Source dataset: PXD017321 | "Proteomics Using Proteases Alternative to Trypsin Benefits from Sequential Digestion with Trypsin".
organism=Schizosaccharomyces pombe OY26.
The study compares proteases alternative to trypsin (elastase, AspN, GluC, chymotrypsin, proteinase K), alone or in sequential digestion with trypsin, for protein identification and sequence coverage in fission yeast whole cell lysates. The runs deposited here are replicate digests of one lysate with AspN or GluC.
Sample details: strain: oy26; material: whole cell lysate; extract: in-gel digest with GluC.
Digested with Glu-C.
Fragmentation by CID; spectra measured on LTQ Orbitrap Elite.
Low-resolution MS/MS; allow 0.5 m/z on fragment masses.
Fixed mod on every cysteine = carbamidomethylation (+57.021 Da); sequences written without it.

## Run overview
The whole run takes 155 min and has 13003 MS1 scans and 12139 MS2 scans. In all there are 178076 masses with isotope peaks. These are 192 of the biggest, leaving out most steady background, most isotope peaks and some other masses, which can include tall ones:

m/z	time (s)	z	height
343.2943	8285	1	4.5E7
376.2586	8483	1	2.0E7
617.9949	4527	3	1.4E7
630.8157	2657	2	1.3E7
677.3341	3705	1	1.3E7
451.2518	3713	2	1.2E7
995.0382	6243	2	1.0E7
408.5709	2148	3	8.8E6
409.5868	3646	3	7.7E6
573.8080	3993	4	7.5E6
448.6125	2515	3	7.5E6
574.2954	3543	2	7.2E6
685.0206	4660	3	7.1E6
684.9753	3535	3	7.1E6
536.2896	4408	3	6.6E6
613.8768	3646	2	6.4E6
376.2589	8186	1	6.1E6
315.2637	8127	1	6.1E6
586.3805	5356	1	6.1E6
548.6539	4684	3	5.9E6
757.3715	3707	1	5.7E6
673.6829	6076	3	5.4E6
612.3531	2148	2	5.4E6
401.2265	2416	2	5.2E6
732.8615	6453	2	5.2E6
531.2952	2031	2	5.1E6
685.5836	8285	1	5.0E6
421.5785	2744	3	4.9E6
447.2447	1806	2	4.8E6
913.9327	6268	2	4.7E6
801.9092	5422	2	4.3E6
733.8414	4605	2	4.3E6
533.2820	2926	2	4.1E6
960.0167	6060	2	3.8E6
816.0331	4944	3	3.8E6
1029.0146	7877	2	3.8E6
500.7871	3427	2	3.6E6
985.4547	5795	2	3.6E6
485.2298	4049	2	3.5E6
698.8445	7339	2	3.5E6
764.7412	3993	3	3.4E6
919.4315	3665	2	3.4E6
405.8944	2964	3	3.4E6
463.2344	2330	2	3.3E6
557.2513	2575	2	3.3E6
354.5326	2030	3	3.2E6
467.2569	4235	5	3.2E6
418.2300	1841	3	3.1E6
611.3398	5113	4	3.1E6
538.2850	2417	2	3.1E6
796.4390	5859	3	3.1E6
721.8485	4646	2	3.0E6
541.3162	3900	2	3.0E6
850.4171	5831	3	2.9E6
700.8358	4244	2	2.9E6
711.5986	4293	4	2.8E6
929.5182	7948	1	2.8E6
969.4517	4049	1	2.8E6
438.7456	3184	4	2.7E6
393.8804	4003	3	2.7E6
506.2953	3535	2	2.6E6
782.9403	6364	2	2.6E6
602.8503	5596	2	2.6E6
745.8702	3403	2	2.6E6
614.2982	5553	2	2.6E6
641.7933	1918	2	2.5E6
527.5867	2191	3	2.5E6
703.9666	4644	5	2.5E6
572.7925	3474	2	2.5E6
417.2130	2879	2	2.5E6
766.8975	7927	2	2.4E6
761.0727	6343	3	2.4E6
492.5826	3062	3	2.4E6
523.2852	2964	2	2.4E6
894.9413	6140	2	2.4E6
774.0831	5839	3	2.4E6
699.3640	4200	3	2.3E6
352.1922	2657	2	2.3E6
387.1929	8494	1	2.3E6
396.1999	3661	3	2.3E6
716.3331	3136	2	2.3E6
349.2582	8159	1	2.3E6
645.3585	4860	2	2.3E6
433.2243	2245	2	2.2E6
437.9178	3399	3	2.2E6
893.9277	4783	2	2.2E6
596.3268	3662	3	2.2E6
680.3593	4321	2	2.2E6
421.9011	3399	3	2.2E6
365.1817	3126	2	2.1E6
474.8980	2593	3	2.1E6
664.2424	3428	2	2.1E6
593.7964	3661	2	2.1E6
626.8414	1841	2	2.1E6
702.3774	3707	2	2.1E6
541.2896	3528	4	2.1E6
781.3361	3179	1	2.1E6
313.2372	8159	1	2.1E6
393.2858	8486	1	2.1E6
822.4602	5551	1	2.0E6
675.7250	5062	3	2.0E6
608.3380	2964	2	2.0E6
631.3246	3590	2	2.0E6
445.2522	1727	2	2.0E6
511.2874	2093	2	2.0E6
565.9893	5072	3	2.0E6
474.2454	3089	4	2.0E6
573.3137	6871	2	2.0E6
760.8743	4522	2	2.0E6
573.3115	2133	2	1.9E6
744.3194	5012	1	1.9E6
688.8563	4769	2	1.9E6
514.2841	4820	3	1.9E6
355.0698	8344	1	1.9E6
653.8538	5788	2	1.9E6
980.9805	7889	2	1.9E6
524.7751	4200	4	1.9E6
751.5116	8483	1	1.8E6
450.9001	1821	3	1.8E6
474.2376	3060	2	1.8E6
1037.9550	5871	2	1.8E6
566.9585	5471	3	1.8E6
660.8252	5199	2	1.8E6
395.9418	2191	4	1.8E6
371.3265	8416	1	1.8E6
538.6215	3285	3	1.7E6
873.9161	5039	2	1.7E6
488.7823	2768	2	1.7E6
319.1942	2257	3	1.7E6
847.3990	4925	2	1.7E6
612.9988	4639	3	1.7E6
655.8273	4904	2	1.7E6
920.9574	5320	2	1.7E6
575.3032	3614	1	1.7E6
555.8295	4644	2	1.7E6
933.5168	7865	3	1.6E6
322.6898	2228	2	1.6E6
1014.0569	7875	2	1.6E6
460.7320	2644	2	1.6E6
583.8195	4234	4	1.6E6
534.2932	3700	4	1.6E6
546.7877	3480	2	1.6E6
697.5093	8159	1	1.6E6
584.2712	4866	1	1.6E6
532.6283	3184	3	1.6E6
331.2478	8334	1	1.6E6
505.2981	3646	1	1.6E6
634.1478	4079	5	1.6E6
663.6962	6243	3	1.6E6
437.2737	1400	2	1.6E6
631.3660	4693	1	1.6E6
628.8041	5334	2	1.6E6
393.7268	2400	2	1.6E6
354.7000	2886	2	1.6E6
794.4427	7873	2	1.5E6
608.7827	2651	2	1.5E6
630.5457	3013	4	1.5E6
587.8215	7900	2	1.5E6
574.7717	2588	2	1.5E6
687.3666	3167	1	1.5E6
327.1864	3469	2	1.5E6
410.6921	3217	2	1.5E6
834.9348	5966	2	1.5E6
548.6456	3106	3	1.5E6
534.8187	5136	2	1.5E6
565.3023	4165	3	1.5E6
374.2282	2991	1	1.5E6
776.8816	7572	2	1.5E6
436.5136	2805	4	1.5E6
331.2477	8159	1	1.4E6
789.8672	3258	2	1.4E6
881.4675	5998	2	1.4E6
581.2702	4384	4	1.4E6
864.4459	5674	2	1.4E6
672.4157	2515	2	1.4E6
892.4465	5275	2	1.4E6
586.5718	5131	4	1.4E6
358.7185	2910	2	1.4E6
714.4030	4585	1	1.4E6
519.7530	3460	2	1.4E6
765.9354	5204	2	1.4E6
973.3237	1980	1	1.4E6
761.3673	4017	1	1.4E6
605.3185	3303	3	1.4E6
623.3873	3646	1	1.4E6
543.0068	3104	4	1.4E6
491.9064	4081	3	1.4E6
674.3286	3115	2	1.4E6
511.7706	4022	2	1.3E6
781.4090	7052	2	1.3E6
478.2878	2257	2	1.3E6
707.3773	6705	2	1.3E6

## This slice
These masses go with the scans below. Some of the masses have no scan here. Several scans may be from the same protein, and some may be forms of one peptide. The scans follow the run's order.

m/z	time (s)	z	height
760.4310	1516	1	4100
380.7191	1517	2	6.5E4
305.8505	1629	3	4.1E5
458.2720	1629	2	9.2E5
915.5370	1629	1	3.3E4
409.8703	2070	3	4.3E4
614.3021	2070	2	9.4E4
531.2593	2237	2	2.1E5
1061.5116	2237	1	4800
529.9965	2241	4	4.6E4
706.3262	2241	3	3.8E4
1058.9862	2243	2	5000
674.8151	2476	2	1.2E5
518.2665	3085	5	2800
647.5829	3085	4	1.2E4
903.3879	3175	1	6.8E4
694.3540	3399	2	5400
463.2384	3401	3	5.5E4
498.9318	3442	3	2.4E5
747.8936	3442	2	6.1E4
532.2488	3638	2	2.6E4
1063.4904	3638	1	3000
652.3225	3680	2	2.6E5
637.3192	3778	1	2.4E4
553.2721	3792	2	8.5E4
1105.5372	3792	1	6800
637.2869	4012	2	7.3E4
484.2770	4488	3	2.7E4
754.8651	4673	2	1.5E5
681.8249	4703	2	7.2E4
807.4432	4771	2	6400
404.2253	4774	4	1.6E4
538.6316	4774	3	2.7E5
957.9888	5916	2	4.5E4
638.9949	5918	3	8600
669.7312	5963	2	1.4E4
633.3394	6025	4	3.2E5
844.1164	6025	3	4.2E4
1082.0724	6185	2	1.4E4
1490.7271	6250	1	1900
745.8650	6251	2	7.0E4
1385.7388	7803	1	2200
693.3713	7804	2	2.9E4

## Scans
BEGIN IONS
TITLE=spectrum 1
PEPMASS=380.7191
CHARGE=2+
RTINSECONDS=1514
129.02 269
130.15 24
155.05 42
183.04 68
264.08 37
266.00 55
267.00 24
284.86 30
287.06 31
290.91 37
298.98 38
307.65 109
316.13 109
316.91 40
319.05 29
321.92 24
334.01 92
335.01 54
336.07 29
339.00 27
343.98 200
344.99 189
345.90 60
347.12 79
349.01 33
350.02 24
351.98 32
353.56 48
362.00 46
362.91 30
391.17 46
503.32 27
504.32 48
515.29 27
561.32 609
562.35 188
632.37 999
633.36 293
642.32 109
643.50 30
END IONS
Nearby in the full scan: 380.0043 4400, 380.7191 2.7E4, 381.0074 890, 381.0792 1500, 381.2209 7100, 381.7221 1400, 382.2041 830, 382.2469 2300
Proposed peptide: KAGLRSE
Confidence: very high, 99%
Source protein: Adenosine kinase (ado1, P78825)
Fragment assignments:
391.17 y3
504.32 y4
561.32 y5
632.37 y6
183.04 b2-NH3
307.65 y6-H2O++ or b6++
562.35 y5 isotope
633.36 y6 isotope

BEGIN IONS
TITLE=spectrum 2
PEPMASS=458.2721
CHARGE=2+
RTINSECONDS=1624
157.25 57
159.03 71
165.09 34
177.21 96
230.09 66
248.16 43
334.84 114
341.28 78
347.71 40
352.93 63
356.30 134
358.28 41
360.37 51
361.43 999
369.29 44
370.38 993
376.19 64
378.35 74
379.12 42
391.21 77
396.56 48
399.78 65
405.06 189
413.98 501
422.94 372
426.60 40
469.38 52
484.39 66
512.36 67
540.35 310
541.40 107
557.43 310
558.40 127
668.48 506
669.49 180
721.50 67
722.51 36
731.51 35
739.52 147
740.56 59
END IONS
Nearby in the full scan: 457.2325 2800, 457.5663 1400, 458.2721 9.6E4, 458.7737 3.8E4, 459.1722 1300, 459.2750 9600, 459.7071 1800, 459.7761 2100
Proposed peptide: AIRQAKASA
Confidence: very high, 99%
Source protein: Large ribosomal subunit protein eL29 (rpl29, Q92366)
Fragment assignments:
177.21 y2
248.16 y3
376.19 y4
731.51 y7
422.94 y8++
341.28 b3
469.38 b4
540.35 b5
668.48 b6
334.84 b6++
739.52 b7
370.38 b7++
159.03 y2-H2O
230.09 y3-H2O
358.28 y4-H2O
721.50 b7-H2O
157.25 a2
512.36 a5
413.98 b8++ or y8-H2O++
541.40 b5 isotope
669.49 b6 isotope
740.56 b7 isotope

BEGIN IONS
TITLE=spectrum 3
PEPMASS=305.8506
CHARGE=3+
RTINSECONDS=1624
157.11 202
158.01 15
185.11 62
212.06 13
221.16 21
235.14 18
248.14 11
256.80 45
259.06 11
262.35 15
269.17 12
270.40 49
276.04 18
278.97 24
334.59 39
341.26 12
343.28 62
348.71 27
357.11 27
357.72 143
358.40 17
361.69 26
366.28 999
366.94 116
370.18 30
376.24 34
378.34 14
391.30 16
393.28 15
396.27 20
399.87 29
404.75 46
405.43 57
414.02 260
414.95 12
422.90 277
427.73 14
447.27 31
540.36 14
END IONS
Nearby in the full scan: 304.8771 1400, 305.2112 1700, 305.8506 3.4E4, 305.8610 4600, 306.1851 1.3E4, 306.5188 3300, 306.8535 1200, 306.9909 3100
Proposed peptide: ALQRAQKT
Confidence: moderate, 75%
Next best: AIRQAKASA [very low, 15%]
Different peptides fit this precursor.
Fragment assignments (best match):
376.24 y3
447.27 y4
366.28 y6++
422.90 y7++
185.11 b2
414.02 y7-H2O++
157.11 a2

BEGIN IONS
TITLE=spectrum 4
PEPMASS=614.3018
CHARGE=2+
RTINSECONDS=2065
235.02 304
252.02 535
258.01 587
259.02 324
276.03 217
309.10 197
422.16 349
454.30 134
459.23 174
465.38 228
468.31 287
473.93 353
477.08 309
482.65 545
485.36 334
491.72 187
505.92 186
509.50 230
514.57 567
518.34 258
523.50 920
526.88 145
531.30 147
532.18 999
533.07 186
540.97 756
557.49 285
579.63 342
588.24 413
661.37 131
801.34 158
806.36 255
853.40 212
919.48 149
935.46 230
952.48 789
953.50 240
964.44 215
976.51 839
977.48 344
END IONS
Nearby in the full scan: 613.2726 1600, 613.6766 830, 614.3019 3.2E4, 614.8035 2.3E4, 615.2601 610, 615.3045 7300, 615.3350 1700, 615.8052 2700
Proposed peptide: NHGIKSTDVQE
Confidence: very high, 99%
Source protein: Adenosine kinase (ado1, P78825)
Fragment assignments:
276.03 y2
806.36 y7
919.48 y8
976.51 y9
557.49 y10++
252.02 b2
309.10 b3
422.16 b4
853.40 b8
952.48 b9
540.97 b10++
235.02 b2-NH3
935.46 b9-NH3
953.50 b9 isotope
977.48 y9 isotope

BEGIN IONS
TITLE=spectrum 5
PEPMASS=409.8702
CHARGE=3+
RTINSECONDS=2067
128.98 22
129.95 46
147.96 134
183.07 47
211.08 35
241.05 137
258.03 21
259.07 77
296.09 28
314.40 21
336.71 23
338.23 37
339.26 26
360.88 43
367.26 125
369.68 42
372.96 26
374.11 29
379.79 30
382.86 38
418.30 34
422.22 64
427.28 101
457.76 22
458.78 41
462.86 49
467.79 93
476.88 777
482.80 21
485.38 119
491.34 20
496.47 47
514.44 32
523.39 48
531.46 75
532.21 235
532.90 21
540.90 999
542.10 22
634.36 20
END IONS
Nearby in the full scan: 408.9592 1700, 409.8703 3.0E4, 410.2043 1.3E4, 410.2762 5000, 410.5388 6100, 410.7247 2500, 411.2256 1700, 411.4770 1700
Proposed peptide: NHGIKSTDVQE
Confidence: very high, 99%
Source protein: Adenosine kinase (ado1, P78825)
Fragment assignments:
147.96 y1
422.22 b4
369.68 b7++
427.28 b8++
476.88 b9++
540.90 b10++
467.79 b9-H2O++

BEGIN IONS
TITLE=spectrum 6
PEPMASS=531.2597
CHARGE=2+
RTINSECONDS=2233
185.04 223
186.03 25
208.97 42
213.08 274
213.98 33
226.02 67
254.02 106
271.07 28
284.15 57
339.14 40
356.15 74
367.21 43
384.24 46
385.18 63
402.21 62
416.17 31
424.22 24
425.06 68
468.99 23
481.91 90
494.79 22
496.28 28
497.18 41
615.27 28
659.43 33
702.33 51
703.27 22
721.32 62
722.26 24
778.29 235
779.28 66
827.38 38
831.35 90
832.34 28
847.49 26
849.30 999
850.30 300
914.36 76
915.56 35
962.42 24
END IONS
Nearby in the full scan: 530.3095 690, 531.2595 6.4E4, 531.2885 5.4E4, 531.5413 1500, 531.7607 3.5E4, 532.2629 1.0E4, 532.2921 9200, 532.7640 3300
Proposed peptide: VLAGGKADDSE
Confidence: very high, 99%
Source protein: Probable delta-1-pyrroline-5-carboxylate dehydrogenase (SPBC24C6.04, O74766)
Fragment assignments:
721.32 y7
778.29 y8
849.30 y9
962.42 y10
481.91 y10++
213.08 b2
284.15 b3
827.38 b9
914.36 b10
831.35 y9-H2O
185.04 a2
722.26 y7 isotope
779.28 y8 isotope
850.30 y9 isotope
915.56 b10 isotope

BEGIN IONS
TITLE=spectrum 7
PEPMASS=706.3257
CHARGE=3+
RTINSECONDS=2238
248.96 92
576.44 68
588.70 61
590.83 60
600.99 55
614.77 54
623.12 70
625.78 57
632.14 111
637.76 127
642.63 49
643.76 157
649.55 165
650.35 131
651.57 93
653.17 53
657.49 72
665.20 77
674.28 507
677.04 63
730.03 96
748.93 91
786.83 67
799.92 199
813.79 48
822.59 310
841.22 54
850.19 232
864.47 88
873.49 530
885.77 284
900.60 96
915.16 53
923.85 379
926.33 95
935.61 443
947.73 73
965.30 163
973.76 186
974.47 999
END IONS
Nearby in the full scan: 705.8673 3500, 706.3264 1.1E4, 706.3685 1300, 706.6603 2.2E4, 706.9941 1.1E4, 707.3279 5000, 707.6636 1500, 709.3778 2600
Proposed peptide: AVTTTADNKDEEKNDHVTE
Confidence: high, 90%
Source protein: Cell wall biosynthesis/cell cycle regulator smi1 (smi1, O14362)
Fragment assignments:
248.96 y2
786.83 y13++
822.59 y14++
923.85 y16++
973.76 y17++
885.77 b16++
657.49 b18+++
926.33 b17-H2O++ or b17-NH3++

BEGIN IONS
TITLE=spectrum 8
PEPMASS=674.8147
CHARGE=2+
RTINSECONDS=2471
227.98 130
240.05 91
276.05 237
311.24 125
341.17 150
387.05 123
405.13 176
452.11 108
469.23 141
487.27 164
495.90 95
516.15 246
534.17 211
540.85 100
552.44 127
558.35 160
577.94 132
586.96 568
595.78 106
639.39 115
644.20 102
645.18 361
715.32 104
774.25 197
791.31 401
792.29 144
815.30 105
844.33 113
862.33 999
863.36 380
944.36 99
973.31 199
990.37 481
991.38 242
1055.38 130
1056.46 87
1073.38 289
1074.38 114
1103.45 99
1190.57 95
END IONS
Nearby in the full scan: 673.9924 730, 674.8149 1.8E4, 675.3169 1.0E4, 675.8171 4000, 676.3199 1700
Proposed peptide: ASSLQAQEEEKE
Confidence: very high, 99%
Source protein: Cell wall biosynthesis/cell cycle regulator smi1 (smi1, O14362)
Fragment assignments:
276.05 y2
405.13 y3
534.17 y4
791.31 y6
862.33 y7
990.37 y8
495.90 y8++
1103.45 y9
552.44 y9++
1190.57 y10
595.78 y10++
639.39 y11++
487.27 b5
558.35 b6
815.30 b8
944.36 b9
1073.38 b10
516.15 y4-H2O
645.18 y5-H2O
774.25 y6-NH3
844.33 y7-H2O
973.31 y8-NH3
586.96 y10-H2O++
227.98 b3-H2O
341.17 b4-H2O
469.23 b5-H2O
1055.38 b10-H2O
387.05 y3-H2O or y6-H2O++
792.29 y6 isotope
863.36 y7 isotope
991.38 y8 isotope
1056.46 b10-H2O isotope
1074.38 b10 isotope

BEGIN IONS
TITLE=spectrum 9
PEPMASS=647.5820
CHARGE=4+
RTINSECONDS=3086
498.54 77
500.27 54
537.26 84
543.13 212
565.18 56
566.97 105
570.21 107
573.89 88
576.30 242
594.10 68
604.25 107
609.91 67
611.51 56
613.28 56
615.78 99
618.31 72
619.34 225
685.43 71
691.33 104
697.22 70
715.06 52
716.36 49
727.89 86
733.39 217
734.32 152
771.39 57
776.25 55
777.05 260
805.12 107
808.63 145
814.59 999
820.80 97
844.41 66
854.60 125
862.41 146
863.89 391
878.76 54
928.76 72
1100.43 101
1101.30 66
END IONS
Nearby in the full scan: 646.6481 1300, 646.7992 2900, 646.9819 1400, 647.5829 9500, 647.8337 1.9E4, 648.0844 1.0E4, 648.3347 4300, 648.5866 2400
Proposed peptide: KLVGKNPAEKEDTTDVEDTQKLE
Confidence: high, 90%
Source protein: Uncharacterized protein C13E7.07 (SPBC13E7.07, Q9P6R3)
Fragment assignments:
618.31 y5
733.39 y6
862.41 y7
594.10 y15+++
820.80 y22+++
808.63 b8
543.13 b15+++
863.89 b16++
576.30 b16+++
619.34 b17+++
691.33 b19+++
1100.43 b20++
500.27 y4-NH3
716.36 y6-NH3
844.41 y7-H2O
805.12 b15-H2O++
854.60 b16-H2O++

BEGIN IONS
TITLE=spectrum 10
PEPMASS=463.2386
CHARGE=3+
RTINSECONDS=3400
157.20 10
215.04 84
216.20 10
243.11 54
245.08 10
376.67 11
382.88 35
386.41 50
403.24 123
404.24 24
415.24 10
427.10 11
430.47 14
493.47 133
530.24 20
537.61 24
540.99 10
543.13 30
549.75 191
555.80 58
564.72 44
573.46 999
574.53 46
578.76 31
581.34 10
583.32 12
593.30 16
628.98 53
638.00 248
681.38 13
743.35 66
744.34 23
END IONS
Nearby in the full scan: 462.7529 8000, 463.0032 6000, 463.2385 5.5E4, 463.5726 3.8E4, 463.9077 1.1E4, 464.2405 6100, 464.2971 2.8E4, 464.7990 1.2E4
Proposed peptide: LECTLPRDVRE
Confidence: very high, 98%
Source protein: Cell wall biosynthesis/cell cycle regulator smi1 (smi1, O14362)
Fragment assignments:
386.41 y6++
573.46 y9++
638.00 y10++
243.11 b2
628.98 y10-H2O++
215.04 a2
403.24 y3 or b3
493.47 y8++ or b8++

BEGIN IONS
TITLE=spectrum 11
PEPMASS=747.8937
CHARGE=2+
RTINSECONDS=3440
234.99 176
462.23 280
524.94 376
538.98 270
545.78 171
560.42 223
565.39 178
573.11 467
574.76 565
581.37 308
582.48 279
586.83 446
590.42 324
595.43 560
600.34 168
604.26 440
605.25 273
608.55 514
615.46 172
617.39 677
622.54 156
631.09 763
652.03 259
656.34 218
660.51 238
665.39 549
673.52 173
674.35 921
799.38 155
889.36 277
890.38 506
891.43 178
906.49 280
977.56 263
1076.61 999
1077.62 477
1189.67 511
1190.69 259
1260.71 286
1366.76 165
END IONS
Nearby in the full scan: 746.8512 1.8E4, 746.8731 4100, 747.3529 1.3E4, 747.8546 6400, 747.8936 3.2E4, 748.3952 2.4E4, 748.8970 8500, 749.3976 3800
Proposed peptide: KYGLKSNDAVLASE
Confidence: very high, 99%
Source protein: Adenosine kinase (ado1, P78825)
Fragment assignments:
234.99 y2
1366.76 y13
462.23 b4
590.42 b5
906.49 b8
977.56 b9
1076.61 b10
538.98 b10++
1189.67 b11
595.43 b11++
1260.71 b12
631.09 b12++
674.35 b13++
660.51 b6-NH3
889.36 b8-NH3
1077.62 b10 isotope
1190.69 b11 isotope

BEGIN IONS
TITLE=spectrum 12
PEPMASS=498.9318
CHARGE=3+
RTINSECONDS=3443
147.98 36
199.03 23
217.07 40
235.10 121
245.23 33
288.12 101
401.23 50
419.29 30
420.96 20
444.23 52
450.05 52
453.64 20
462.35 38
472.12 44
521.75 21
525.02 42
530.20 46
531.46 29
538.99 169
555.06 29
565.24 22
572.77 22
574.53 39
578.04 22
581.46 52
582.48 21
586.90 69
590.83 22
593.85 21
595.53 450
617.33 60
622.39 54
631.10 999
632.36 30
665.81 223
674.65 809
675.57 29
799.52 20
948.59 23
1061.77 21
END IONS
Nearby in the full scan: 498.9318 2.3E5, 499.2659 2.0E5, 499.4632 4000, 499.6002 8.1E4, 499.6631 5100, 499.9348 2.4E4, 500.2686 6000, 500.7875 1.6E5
The same neutral mass as scan 11, in a different charge state and at about the same time. Shared peaks include that scan's b4, b10++, b11++, b12++, b13++ and y2.
Proposed peptide: KYGLKSNDAVLASE
Confidence: very high, 99%
Source protein: Adenosine kinase (ado1, P78825)
Fragment assignments:
147.98 y1
235.10 y2
419.29 y4
462.35 b4
538.99 b10++
595.53 b11++
631.10 b12++
674.65 b13++
217.07 y2-H2O
288.12 y3-H2O
401.23 y4-H2O
665.81 b13-H2O++ or b13-NH3++

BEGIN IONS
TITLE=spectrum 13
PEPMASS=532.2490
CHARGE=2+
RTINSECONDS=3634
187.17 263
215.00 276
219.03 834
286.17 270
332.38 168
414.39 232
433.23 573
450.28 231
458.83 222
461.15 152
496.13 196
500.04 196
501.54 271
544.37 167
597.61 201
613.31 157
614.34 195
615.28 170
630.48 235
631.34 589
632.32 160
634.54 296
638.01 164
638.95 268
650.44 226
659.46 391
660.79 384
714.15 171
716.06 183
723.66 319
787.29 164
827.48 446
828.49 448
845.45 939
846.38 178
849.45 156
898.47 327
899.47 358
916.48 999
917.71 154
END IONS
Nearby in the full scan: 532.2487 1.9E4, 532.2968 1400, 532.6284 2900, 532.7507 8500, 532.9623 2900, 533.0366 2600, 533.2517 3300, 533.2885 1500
Proposed peptide: DVSQNSTIAE
Confidence: very high, 99%
Source protein: Cell wall biosynthesis/cell cycle regulator smi1 (smi1, O14362)
Fragment assignments:
219.03 y2
433.23 y4
849.45 y8
215.00 b2
544.37 b5
631.34 b6
845.45 b8
916.48 b9
613.31 b6-H2O
614.34 b6-NH3
827.48 b8-H2O
898.47 b9-H2O
899.47 b9-NH3
187.17 a2
632.32 b6 isotope
846.38 b8 isotope

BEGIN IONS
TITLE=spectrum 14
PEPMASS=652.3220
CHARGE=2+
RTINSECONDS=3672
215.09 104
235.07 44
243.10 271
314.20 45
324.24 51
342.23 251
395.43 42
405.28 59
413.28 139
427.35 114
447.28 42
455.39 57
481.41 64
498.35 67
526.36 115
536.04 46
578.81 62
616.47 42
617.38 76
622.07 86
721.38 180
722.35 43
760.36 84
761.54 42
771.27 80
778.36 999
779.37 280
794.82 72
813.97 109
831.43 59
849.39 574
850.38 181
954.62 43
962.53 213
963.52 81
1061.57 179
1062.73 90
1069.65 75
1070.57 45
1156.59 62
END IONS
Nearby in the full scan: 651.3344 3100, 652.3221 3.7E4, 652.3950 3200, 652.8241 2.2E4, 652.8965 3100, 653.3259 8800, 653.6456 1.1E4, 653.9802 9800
Against scan 6, the neutral mass is about 242.12 Da heavier. The peaks in common include scan 6's y7, y8, y9 and y10. Moved by the same mass: scan 6's b2 to 455.39 (b4 here), b3 to 526.36 (b5 here), b9 to 1069.65 (b11 here), b10 to 1156.59 (b12 here).
Proposed peptide: IEVLAGGKADDSE
Confidence: very high, 99%
Source protein: Probable delta-1-pyrroline-5-carboxylate dehydrogenase (SPBC24C6.04, O74766)
Fragment assignments:
235.07 y2
721.38 y7
778.36 y8
849.39 y9
962.53 y10
1061.57 y11
243.10 b2
342.23 b3
455.39 b4
526.36 b5
954.62 b10
1069.65 b11
1156.59 b12
578.81 b12++
447.28 y4-H2O
760.36 y8-H2O
831.43 y9-H2O
324.24 b3-H2O
215.09 a2
314.20 a3
427.35 a4
498.35 a5
722.35 y7 isotope
761.54 y8-H2O isotope
779.37 y8 isotope
850.38 y9 isotope
963.52 y10 isotope
1062.73 y11 isotope
1070.57 b11 isotope

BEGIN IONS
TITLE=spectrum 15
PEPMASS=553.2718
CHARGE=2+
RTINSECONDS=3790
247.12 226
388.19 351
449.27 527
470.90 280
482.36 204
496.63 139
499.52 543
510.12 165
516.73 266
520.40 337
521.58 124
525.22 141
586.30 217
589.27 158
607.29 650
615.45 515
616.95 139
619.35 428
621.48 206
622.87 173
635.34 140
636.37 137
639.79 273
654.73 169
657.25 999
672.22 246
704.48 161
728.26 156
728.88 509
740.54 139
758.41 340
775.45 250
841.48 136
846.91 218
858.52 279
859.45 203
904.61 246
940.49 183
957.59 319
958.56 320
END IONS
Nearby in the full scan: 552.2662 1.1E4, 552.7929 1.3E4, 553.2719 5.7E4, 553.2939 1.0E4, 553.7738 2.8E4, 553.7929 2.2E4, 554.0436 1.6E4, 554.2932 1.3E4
Proposed peptide: TSNPVSATTVE
Confidence: very high, 99%
Source protein: Cell wall biosynthesis/cell cycle regulator smi1 (smi1, O14362)
Fragment assignments:
247.12 y2
449.27 y4
520.40 y5
607.29 y6
586.30 b6
657.25 b7
758.41 b8
958.56 b10
589.27 y6-H2O
841.48 b9-H2O
940.49 b10-H2O
521.58 y5 isotope

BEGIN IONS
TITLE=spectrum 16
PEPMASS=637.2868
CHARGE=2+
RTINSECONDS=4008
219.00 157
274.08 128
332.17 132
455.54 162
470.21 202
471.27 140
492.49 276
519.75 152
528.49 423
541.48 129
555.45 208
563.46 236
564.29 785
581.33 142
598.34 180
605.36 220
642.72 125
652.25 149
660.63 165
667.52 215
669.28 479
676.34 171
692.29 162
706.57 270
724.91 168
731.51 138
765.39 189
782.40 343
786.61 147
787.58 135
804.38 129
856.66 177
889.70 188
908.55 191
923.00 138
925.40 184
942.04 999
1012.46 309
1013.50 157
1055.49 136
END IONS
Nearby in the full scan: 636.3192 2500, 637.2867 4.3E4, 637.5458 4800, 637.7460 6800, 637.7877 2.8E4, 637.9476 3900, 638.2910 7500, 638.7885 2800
Proposed peptide: SMLCLAQHANE
Confidence: very high, 99%
Source protein: Adenosine kinase (ado1, P78825)
Fragment assignments:
470.21 y4
598.34 y5
669.28 y6
782.40 y7
1055.49 y9
528.49 y9++
219.00 b2
332.17 b3
605.36 b5
676.34 b6
804.38 b7
1012.46 b9
652.25 y6-NH3
765.39 y7-NH3
925.40 y8-NH3
1013.50 b9 isotope

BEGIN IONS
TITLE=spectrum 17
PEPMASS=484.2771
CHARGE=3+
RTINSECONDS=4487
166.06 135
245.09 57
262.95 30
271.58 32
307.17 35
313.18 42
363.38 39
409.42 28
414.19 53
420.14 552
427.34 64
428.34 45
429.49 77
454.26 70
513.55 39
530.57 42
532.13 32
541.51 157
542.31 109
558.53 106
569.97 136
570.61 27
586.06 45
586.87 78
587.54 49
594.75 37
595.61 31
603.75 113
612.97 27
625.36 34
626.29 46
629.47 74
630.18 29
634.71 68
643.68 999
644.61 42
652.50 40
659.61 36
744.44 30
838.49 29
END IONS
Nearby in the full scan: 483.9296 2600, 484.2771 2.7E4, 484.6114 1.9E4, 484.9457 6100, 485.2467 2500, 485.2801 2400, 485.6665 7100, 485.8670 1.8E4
Proposed peptide: ARAKDAGGKILGFF
Confidence: very high, 99%
Source protein: Small ribosomal subunit protein uS8A (rps2201, P0CT58)
Fragment assignments:
166.06 y1
313.18 y2
420.14 y8++
427.34 b4
541.51 b11++
569.97 b12++
643.68 b13++
603.75 y12-H2O++ or y12-NH3++

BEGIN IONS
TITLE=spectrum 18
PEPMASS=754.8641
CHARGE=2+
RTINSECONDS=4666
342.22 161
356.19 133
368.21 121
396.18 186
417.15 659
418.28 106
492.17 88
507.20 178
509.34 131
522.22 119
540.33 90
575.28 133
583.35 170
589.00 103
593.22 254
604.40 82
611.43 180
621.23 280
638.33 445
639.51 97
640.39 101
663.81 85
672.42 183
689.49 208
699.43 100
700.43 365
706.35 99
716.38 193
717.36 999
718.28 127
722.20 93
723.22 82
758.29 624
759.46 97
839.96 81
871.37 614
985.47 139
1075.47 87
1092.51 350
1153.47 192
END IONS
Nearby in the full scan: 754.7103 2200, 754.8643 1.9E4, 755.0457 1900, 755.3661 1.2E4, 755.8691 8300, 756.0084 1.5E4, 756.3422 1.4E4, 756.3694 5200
Proposed peptide: INQPANLPDEPTAE
Confidence: high, 90%
Source protein: Cell wall biosynthesis/cell cycle regulator smi1 (smi1, O14362)
Fragment assignments:
417.15 y4
758.29 y7
871.37 y8
985.47 y9
1153.47 y11
356.19 b3
638.33 b6
1092.51 b10
507.20 b5-NH3
621.23 b6-NH3
1075.47 b10-NH3
418.28 y4 isotope
639.51 b6 isotope
759.46 y7 isotope

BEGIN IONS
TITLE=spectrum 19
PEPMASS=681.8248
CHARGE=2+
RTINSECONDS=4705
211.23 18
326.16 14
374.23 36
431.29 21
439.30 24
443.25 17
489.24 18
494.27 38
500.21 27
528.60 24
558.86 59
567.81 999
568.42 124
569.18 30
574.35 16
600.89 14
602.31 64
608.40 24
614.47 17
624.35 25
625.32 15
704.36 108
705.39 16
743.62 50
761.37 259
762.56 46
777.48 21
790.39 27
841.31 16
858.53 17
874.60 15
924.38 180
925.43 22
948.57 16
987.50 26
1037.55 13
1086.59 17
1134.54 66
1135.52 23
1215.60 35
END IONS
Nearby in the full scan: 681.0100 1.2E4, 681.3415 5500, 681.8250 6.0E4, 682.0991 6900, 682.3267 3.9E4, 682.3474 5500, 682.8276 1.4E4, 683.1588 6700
Proposed peptide: DIPLYGPSKDEE
Confidence: very high, 99%
Source protein: Cell wall biosynthesis/cell cycle regulator smi1 (smi1, O14362)
Fragment assignments:
704.36 y6
761.37 y7
924.38 y8
1134.54 y10
567.81 y10++
624.35 y11++
326.16 b3
439.30 b4
602.31 b5
1086.59 b10
1215.60 b11
608.40 b11++
374.23 y3-H2O
558.86 y10-H2O++
705.39 y6 isotope
762.56 y7 isotope
925.43 y8 isotope
1135.52 y10 isotope

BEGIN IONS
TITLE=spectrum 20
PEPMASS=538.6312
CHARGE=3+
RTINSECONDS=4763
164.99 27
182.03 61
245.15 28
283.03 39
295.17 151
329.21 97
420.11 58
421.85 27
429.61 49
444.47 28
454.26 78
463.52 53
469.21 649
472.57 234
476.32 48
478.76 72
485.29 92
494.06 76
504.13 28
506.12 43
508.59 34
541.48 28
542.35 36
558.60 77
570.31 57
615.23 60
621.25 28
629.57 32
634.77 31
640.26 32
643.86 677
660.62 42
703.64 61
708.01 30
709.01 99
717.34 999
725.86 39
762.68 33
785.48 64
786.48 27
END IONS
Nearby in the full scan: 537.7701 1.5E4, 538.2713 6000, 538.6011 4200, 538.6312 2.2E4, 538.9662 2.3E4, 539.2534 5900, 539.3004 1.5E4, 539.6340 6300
Relative to scan 17, this peptide measures about 163.06 Da heavier. The peaks in common include scan 17's b11++ and b13++. Shifted by that mass: that scan's y1 to 329.21 (y2 here), y2 to 476.32 (y3 here).
Proposed peptide: ARAKDAGGKILGFFY
Confidence: very high, 99%
Source protein: Small ribosomal subunit protein uS8A (rps2201, P0CT58)
Fragment assignments:
182.03 y1
329.21 y2
476.32 y3
444.47 y7++
542.35 b5
541.48 b11++
643.86 b13++
717.34 b14++
472.57 y8++ or b14-H2O+++

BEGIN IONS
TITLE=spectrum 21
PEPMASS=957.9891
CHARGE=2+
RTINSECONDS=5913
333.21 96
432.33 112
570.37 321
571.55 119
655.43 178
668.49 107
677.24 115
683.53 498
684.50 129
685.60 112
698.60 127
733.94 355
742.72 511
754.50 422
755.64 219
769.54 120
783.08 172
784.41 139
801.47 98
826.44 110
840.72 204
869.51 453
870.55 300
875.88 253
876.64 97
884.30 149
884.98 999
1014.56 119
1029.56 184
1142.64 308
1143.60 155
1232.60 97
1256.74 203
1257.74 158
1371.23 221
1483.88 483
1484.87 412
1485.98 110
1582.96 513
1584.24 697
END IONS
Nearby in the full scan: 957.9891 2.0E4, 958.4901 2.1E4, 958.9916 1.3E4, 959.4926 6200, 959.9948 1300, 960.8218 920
Proposed peptide: VRQSVLADCLNNIVNAE
Confidence: very high, 99%
Source protein: Small ribosomal subunit protein uS8A (rps2201, P0CT58)
Fragment assignments:
333.21 y3
432.33 y4
1232.60 y11
570.37 b5
683.53 b6
754.50 b7
869.51 b8
1029.56 b9
1142.64 b10
1256.74 b11
1483.88 b13
742.72 b13++
1582.96 b14
655.43 a6
571.55 b5 isotope
684.50 b6 isotope
755.64 b7 isotope
870.55 b8 isotope
1257.74 b11 isotope
1484.87 b13 isotope

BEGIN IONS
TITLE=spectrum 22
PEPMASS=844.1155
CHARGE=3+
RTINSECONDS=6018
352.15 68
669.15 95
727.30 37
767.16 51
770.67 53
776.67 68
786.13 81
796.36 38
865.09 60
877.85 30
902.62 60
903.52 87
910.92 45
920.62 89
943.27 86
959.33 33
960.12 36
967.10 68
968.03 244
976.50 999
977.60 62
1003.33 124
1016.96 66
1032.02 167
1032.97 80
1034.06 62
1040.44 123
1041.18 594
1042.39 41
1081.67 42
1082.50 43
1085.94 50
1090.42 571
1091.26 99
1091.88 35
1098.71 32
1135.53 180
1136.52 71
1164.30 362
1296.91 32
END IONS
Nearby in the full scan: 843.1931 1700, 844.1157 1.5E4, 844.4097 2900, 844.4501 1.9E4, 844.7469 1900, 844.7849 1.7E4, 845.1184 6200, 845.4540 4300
Proposed peptide: GFFVEPTVLLSKNPKHDIFVNE
Confidence: high, 90%
Source protein: Probable delta-1-pyrroline-5-carboxylate dehydrogenase (SPBC24C6.04, O74766)
Fragment assignments:
1098.71 y9
976.50 y17++
1040.44 y18++
1090.42 y19++
727.30 y19+++
352.15 b3
1085.94 b19++
1135.53 b20++
967.10 y17-H2O++
1003.33 b18-H2O++
669.15 b18-H2O+++
1032.02 y18-NH3++ or y18-H2O++

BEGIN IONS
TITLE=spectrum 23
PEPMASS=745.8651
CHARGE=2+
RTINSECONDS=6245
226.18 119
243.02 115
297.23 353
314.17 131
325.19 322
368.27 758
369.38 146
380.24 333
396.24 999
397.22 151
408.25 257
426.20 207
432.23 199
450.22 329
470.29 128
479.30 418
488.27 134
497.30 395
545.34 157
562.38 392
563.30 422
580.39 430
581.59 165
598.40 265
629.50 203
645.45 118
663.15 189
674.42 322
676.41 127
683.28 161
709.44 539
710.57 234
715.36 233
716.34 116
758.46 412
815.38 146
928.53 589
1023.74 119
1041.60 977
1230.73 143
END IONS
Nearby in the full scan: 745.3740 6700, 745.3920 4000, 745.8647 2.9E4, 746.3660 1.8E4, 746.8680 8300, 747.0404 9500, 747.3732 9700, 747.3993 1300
Proposed peptide: LEADTDLGLINTSE
Confidence: very high, 99%
Source protein: Cell wall biosynthesis/cell cycle regulator smi1 (smi1, O14362)
Fragment assignments:
450.22 y4
563.30 y5
676.41 y6
314.17 b3
645.45 b6
758.46 b7
815.38 b8
928.53 b9
1041.60 b10
432.23 y4-H2O
545.34 y5-H2O
715.36 y7-H2O
226.18 b2-NH3
716.34 y7-H2O isotope

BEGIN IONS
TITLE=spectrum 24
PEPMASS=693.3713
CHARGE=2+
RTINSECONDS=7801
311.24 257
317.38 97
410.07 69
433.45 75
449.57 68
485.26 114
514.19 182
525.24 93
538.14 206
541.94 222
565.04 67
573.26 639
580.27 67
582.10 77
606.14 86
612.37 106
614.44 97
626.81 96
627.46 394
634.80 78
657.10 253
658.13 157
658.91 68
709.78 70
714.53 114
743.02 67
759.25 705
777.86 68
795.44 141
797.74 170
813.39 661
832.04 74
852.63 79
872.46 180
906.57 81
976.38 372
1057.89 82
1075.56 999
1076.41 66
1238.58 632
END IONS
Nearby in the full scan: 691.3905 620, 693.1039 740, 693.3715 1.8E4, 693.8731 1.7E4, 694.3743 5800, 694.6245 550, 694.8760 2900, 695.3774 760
Proposed peptide: LFGPVLSVYVYE
Confidence: very high, 99%
Source protein: Probable delta-1-pyrroline-5-carboxylate dehydrogenase (SPBC24C6.04, O74766)
Fragment assignments:
311.24 y2
410.07 y3
573.26 y4
759.25 y6
872.46 y7
514.19 b5
627.46 b6
714.53 b7
813.39 b8
976.38 b9
1075.56 b10
1238.58 b11
795.44 b8-H2O
1076.41 b10 isotope

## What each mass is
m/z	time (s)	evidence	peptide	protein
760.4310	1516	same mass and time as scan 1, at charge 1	KAGLRSE	ado1
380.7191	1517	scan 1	KAGLRSE	ado1
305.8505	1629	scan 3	ALQRAQKT (uncertain)	-
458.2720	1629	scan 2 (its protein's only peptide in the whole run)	AIRQAKASA	rpl29 (rests on one peptide)
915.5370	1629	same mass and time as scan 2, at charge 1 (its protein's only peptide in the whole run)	AIRQAKASA	rpl29 (rests on one peptide)
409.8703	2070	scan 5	NHGIKSTDVQE	ado1
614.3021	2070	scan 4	NHGIKSTDVQE	ado1
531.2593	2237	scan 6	VLAGGKADDSE	SPBC24C6.04
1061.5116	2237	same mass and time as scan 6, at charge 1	VLAGGKADDSE	SPBC24C6.04
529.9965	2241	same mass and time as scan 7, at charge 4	AVTTTADNKDEEKNDHVTE	smi1
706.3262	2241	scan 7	AVTTTADNKDEEKNDHVTE	smi1
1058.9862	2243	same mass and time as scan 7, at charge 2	AVTTTADNKDEEKNDHVTE	smi1
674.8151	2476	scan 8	ASSLQAQEEEKE	smi1
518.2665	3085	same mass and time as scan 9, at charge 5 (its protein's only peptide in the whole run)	KLVGKNPAEKEDTTDVEDTQKLE	SPBC13E7.07 (rests on one peptide)
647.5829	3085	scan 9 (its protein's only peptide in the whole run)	KLVGKNPAEKEDTTDVEDTQKLE	SPBC13E7.07 (rests on one peptide)
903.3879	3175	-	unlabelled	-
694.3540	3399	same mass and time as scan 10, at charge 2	LECTLPRDVRE	smi1
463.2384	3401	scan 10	LECTLPRDVRE	smi1
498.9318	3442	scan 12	KYGLKSNDAVLASE	ado1
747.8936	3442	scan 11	KYGLKSNDAVLASE	ado1
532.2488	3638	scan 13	DVSQNSTIAE	smi1
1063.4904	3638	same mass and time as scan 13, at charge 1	DVSQNSTIAE	smi1
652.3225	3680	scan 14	IEVLAGGKADDSE	SPBC24C6.04
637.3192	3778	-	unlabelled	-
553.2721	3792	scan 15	TSNPVSATTVE	smi1
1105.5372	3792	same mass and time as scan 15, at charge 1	TSNPVSATTVE	smi1
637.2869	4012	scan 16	SMLCLAQHANE	ado1
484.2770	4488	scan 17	ARAKDAGGKILGFF	rps2201
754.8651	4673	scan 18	INQPANLPDEPTAE	smi1
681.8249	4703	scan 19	DIPLYGPSKDEE	smi1
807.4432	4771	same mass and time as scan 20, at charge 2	ARAKDAGGKILGFFY	rps2201
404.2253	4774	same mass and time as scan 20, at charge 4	ARAKDAGGKILGFFY	rps2201
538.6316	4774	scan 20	ARAKDAGGKILGFFY	rps2201
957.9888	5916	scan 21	VRQSVLADCLNNIVNAE	rps2201
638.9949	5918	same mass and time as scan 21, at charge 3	VRQSVLADCLNNIVNAE	rps2201
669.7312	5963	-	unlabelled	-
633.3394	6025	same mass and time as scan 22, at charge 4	GFFVEPTVLLSKNPKHDIFVNE	SPBC24C6.04
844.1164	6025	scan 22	GFFVEPTVLLSKNPKHDIFVNE	SPBC24C6.04
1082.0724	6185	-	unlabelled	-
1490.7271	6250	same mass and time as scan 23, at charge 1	LEADTDLGLINTSE	smi1
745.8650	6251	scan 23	LEADTDLGLINTSE	smi1
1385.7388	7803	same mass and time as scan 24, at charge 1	LFGPVLSVYVYE	SPBC24C6.04
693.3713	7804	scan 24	LFGPVLSVYVYE	SPBC24C6.04

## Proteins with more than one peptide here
- Scans 1, 4, 5, 11, 12 and 16: 4 peptides of Adenosine kinase (ado1, P78825). These scans cover residues 27-40, 96-102, 170-180 and 225-235 of its 340 residues.
- Scans 6, 14, 22 and 24: 4 peptides of Probable delta-1-pyrroline-5-carboxylate dehydrogenase (SPBC24C6.04, O74766). These scans cover residues 398-444 of its 548 residues.
- Scans 7, 8, 10, 13, 15, 18, 19 and 23: 8 peptides of Cell wall biosynthesis/cell cycle regulator smi1 (smi1, O14362). These scans cover residues 166-176, 398-409 and 416-495 of its 504 residues.
- Scans 17, 20 and 21: 3 peptides of Small ribosomal subunit protein uS8A (rps2201, P0CT58). These scans cover residues 2-18 and 116-130 of its 130 residues.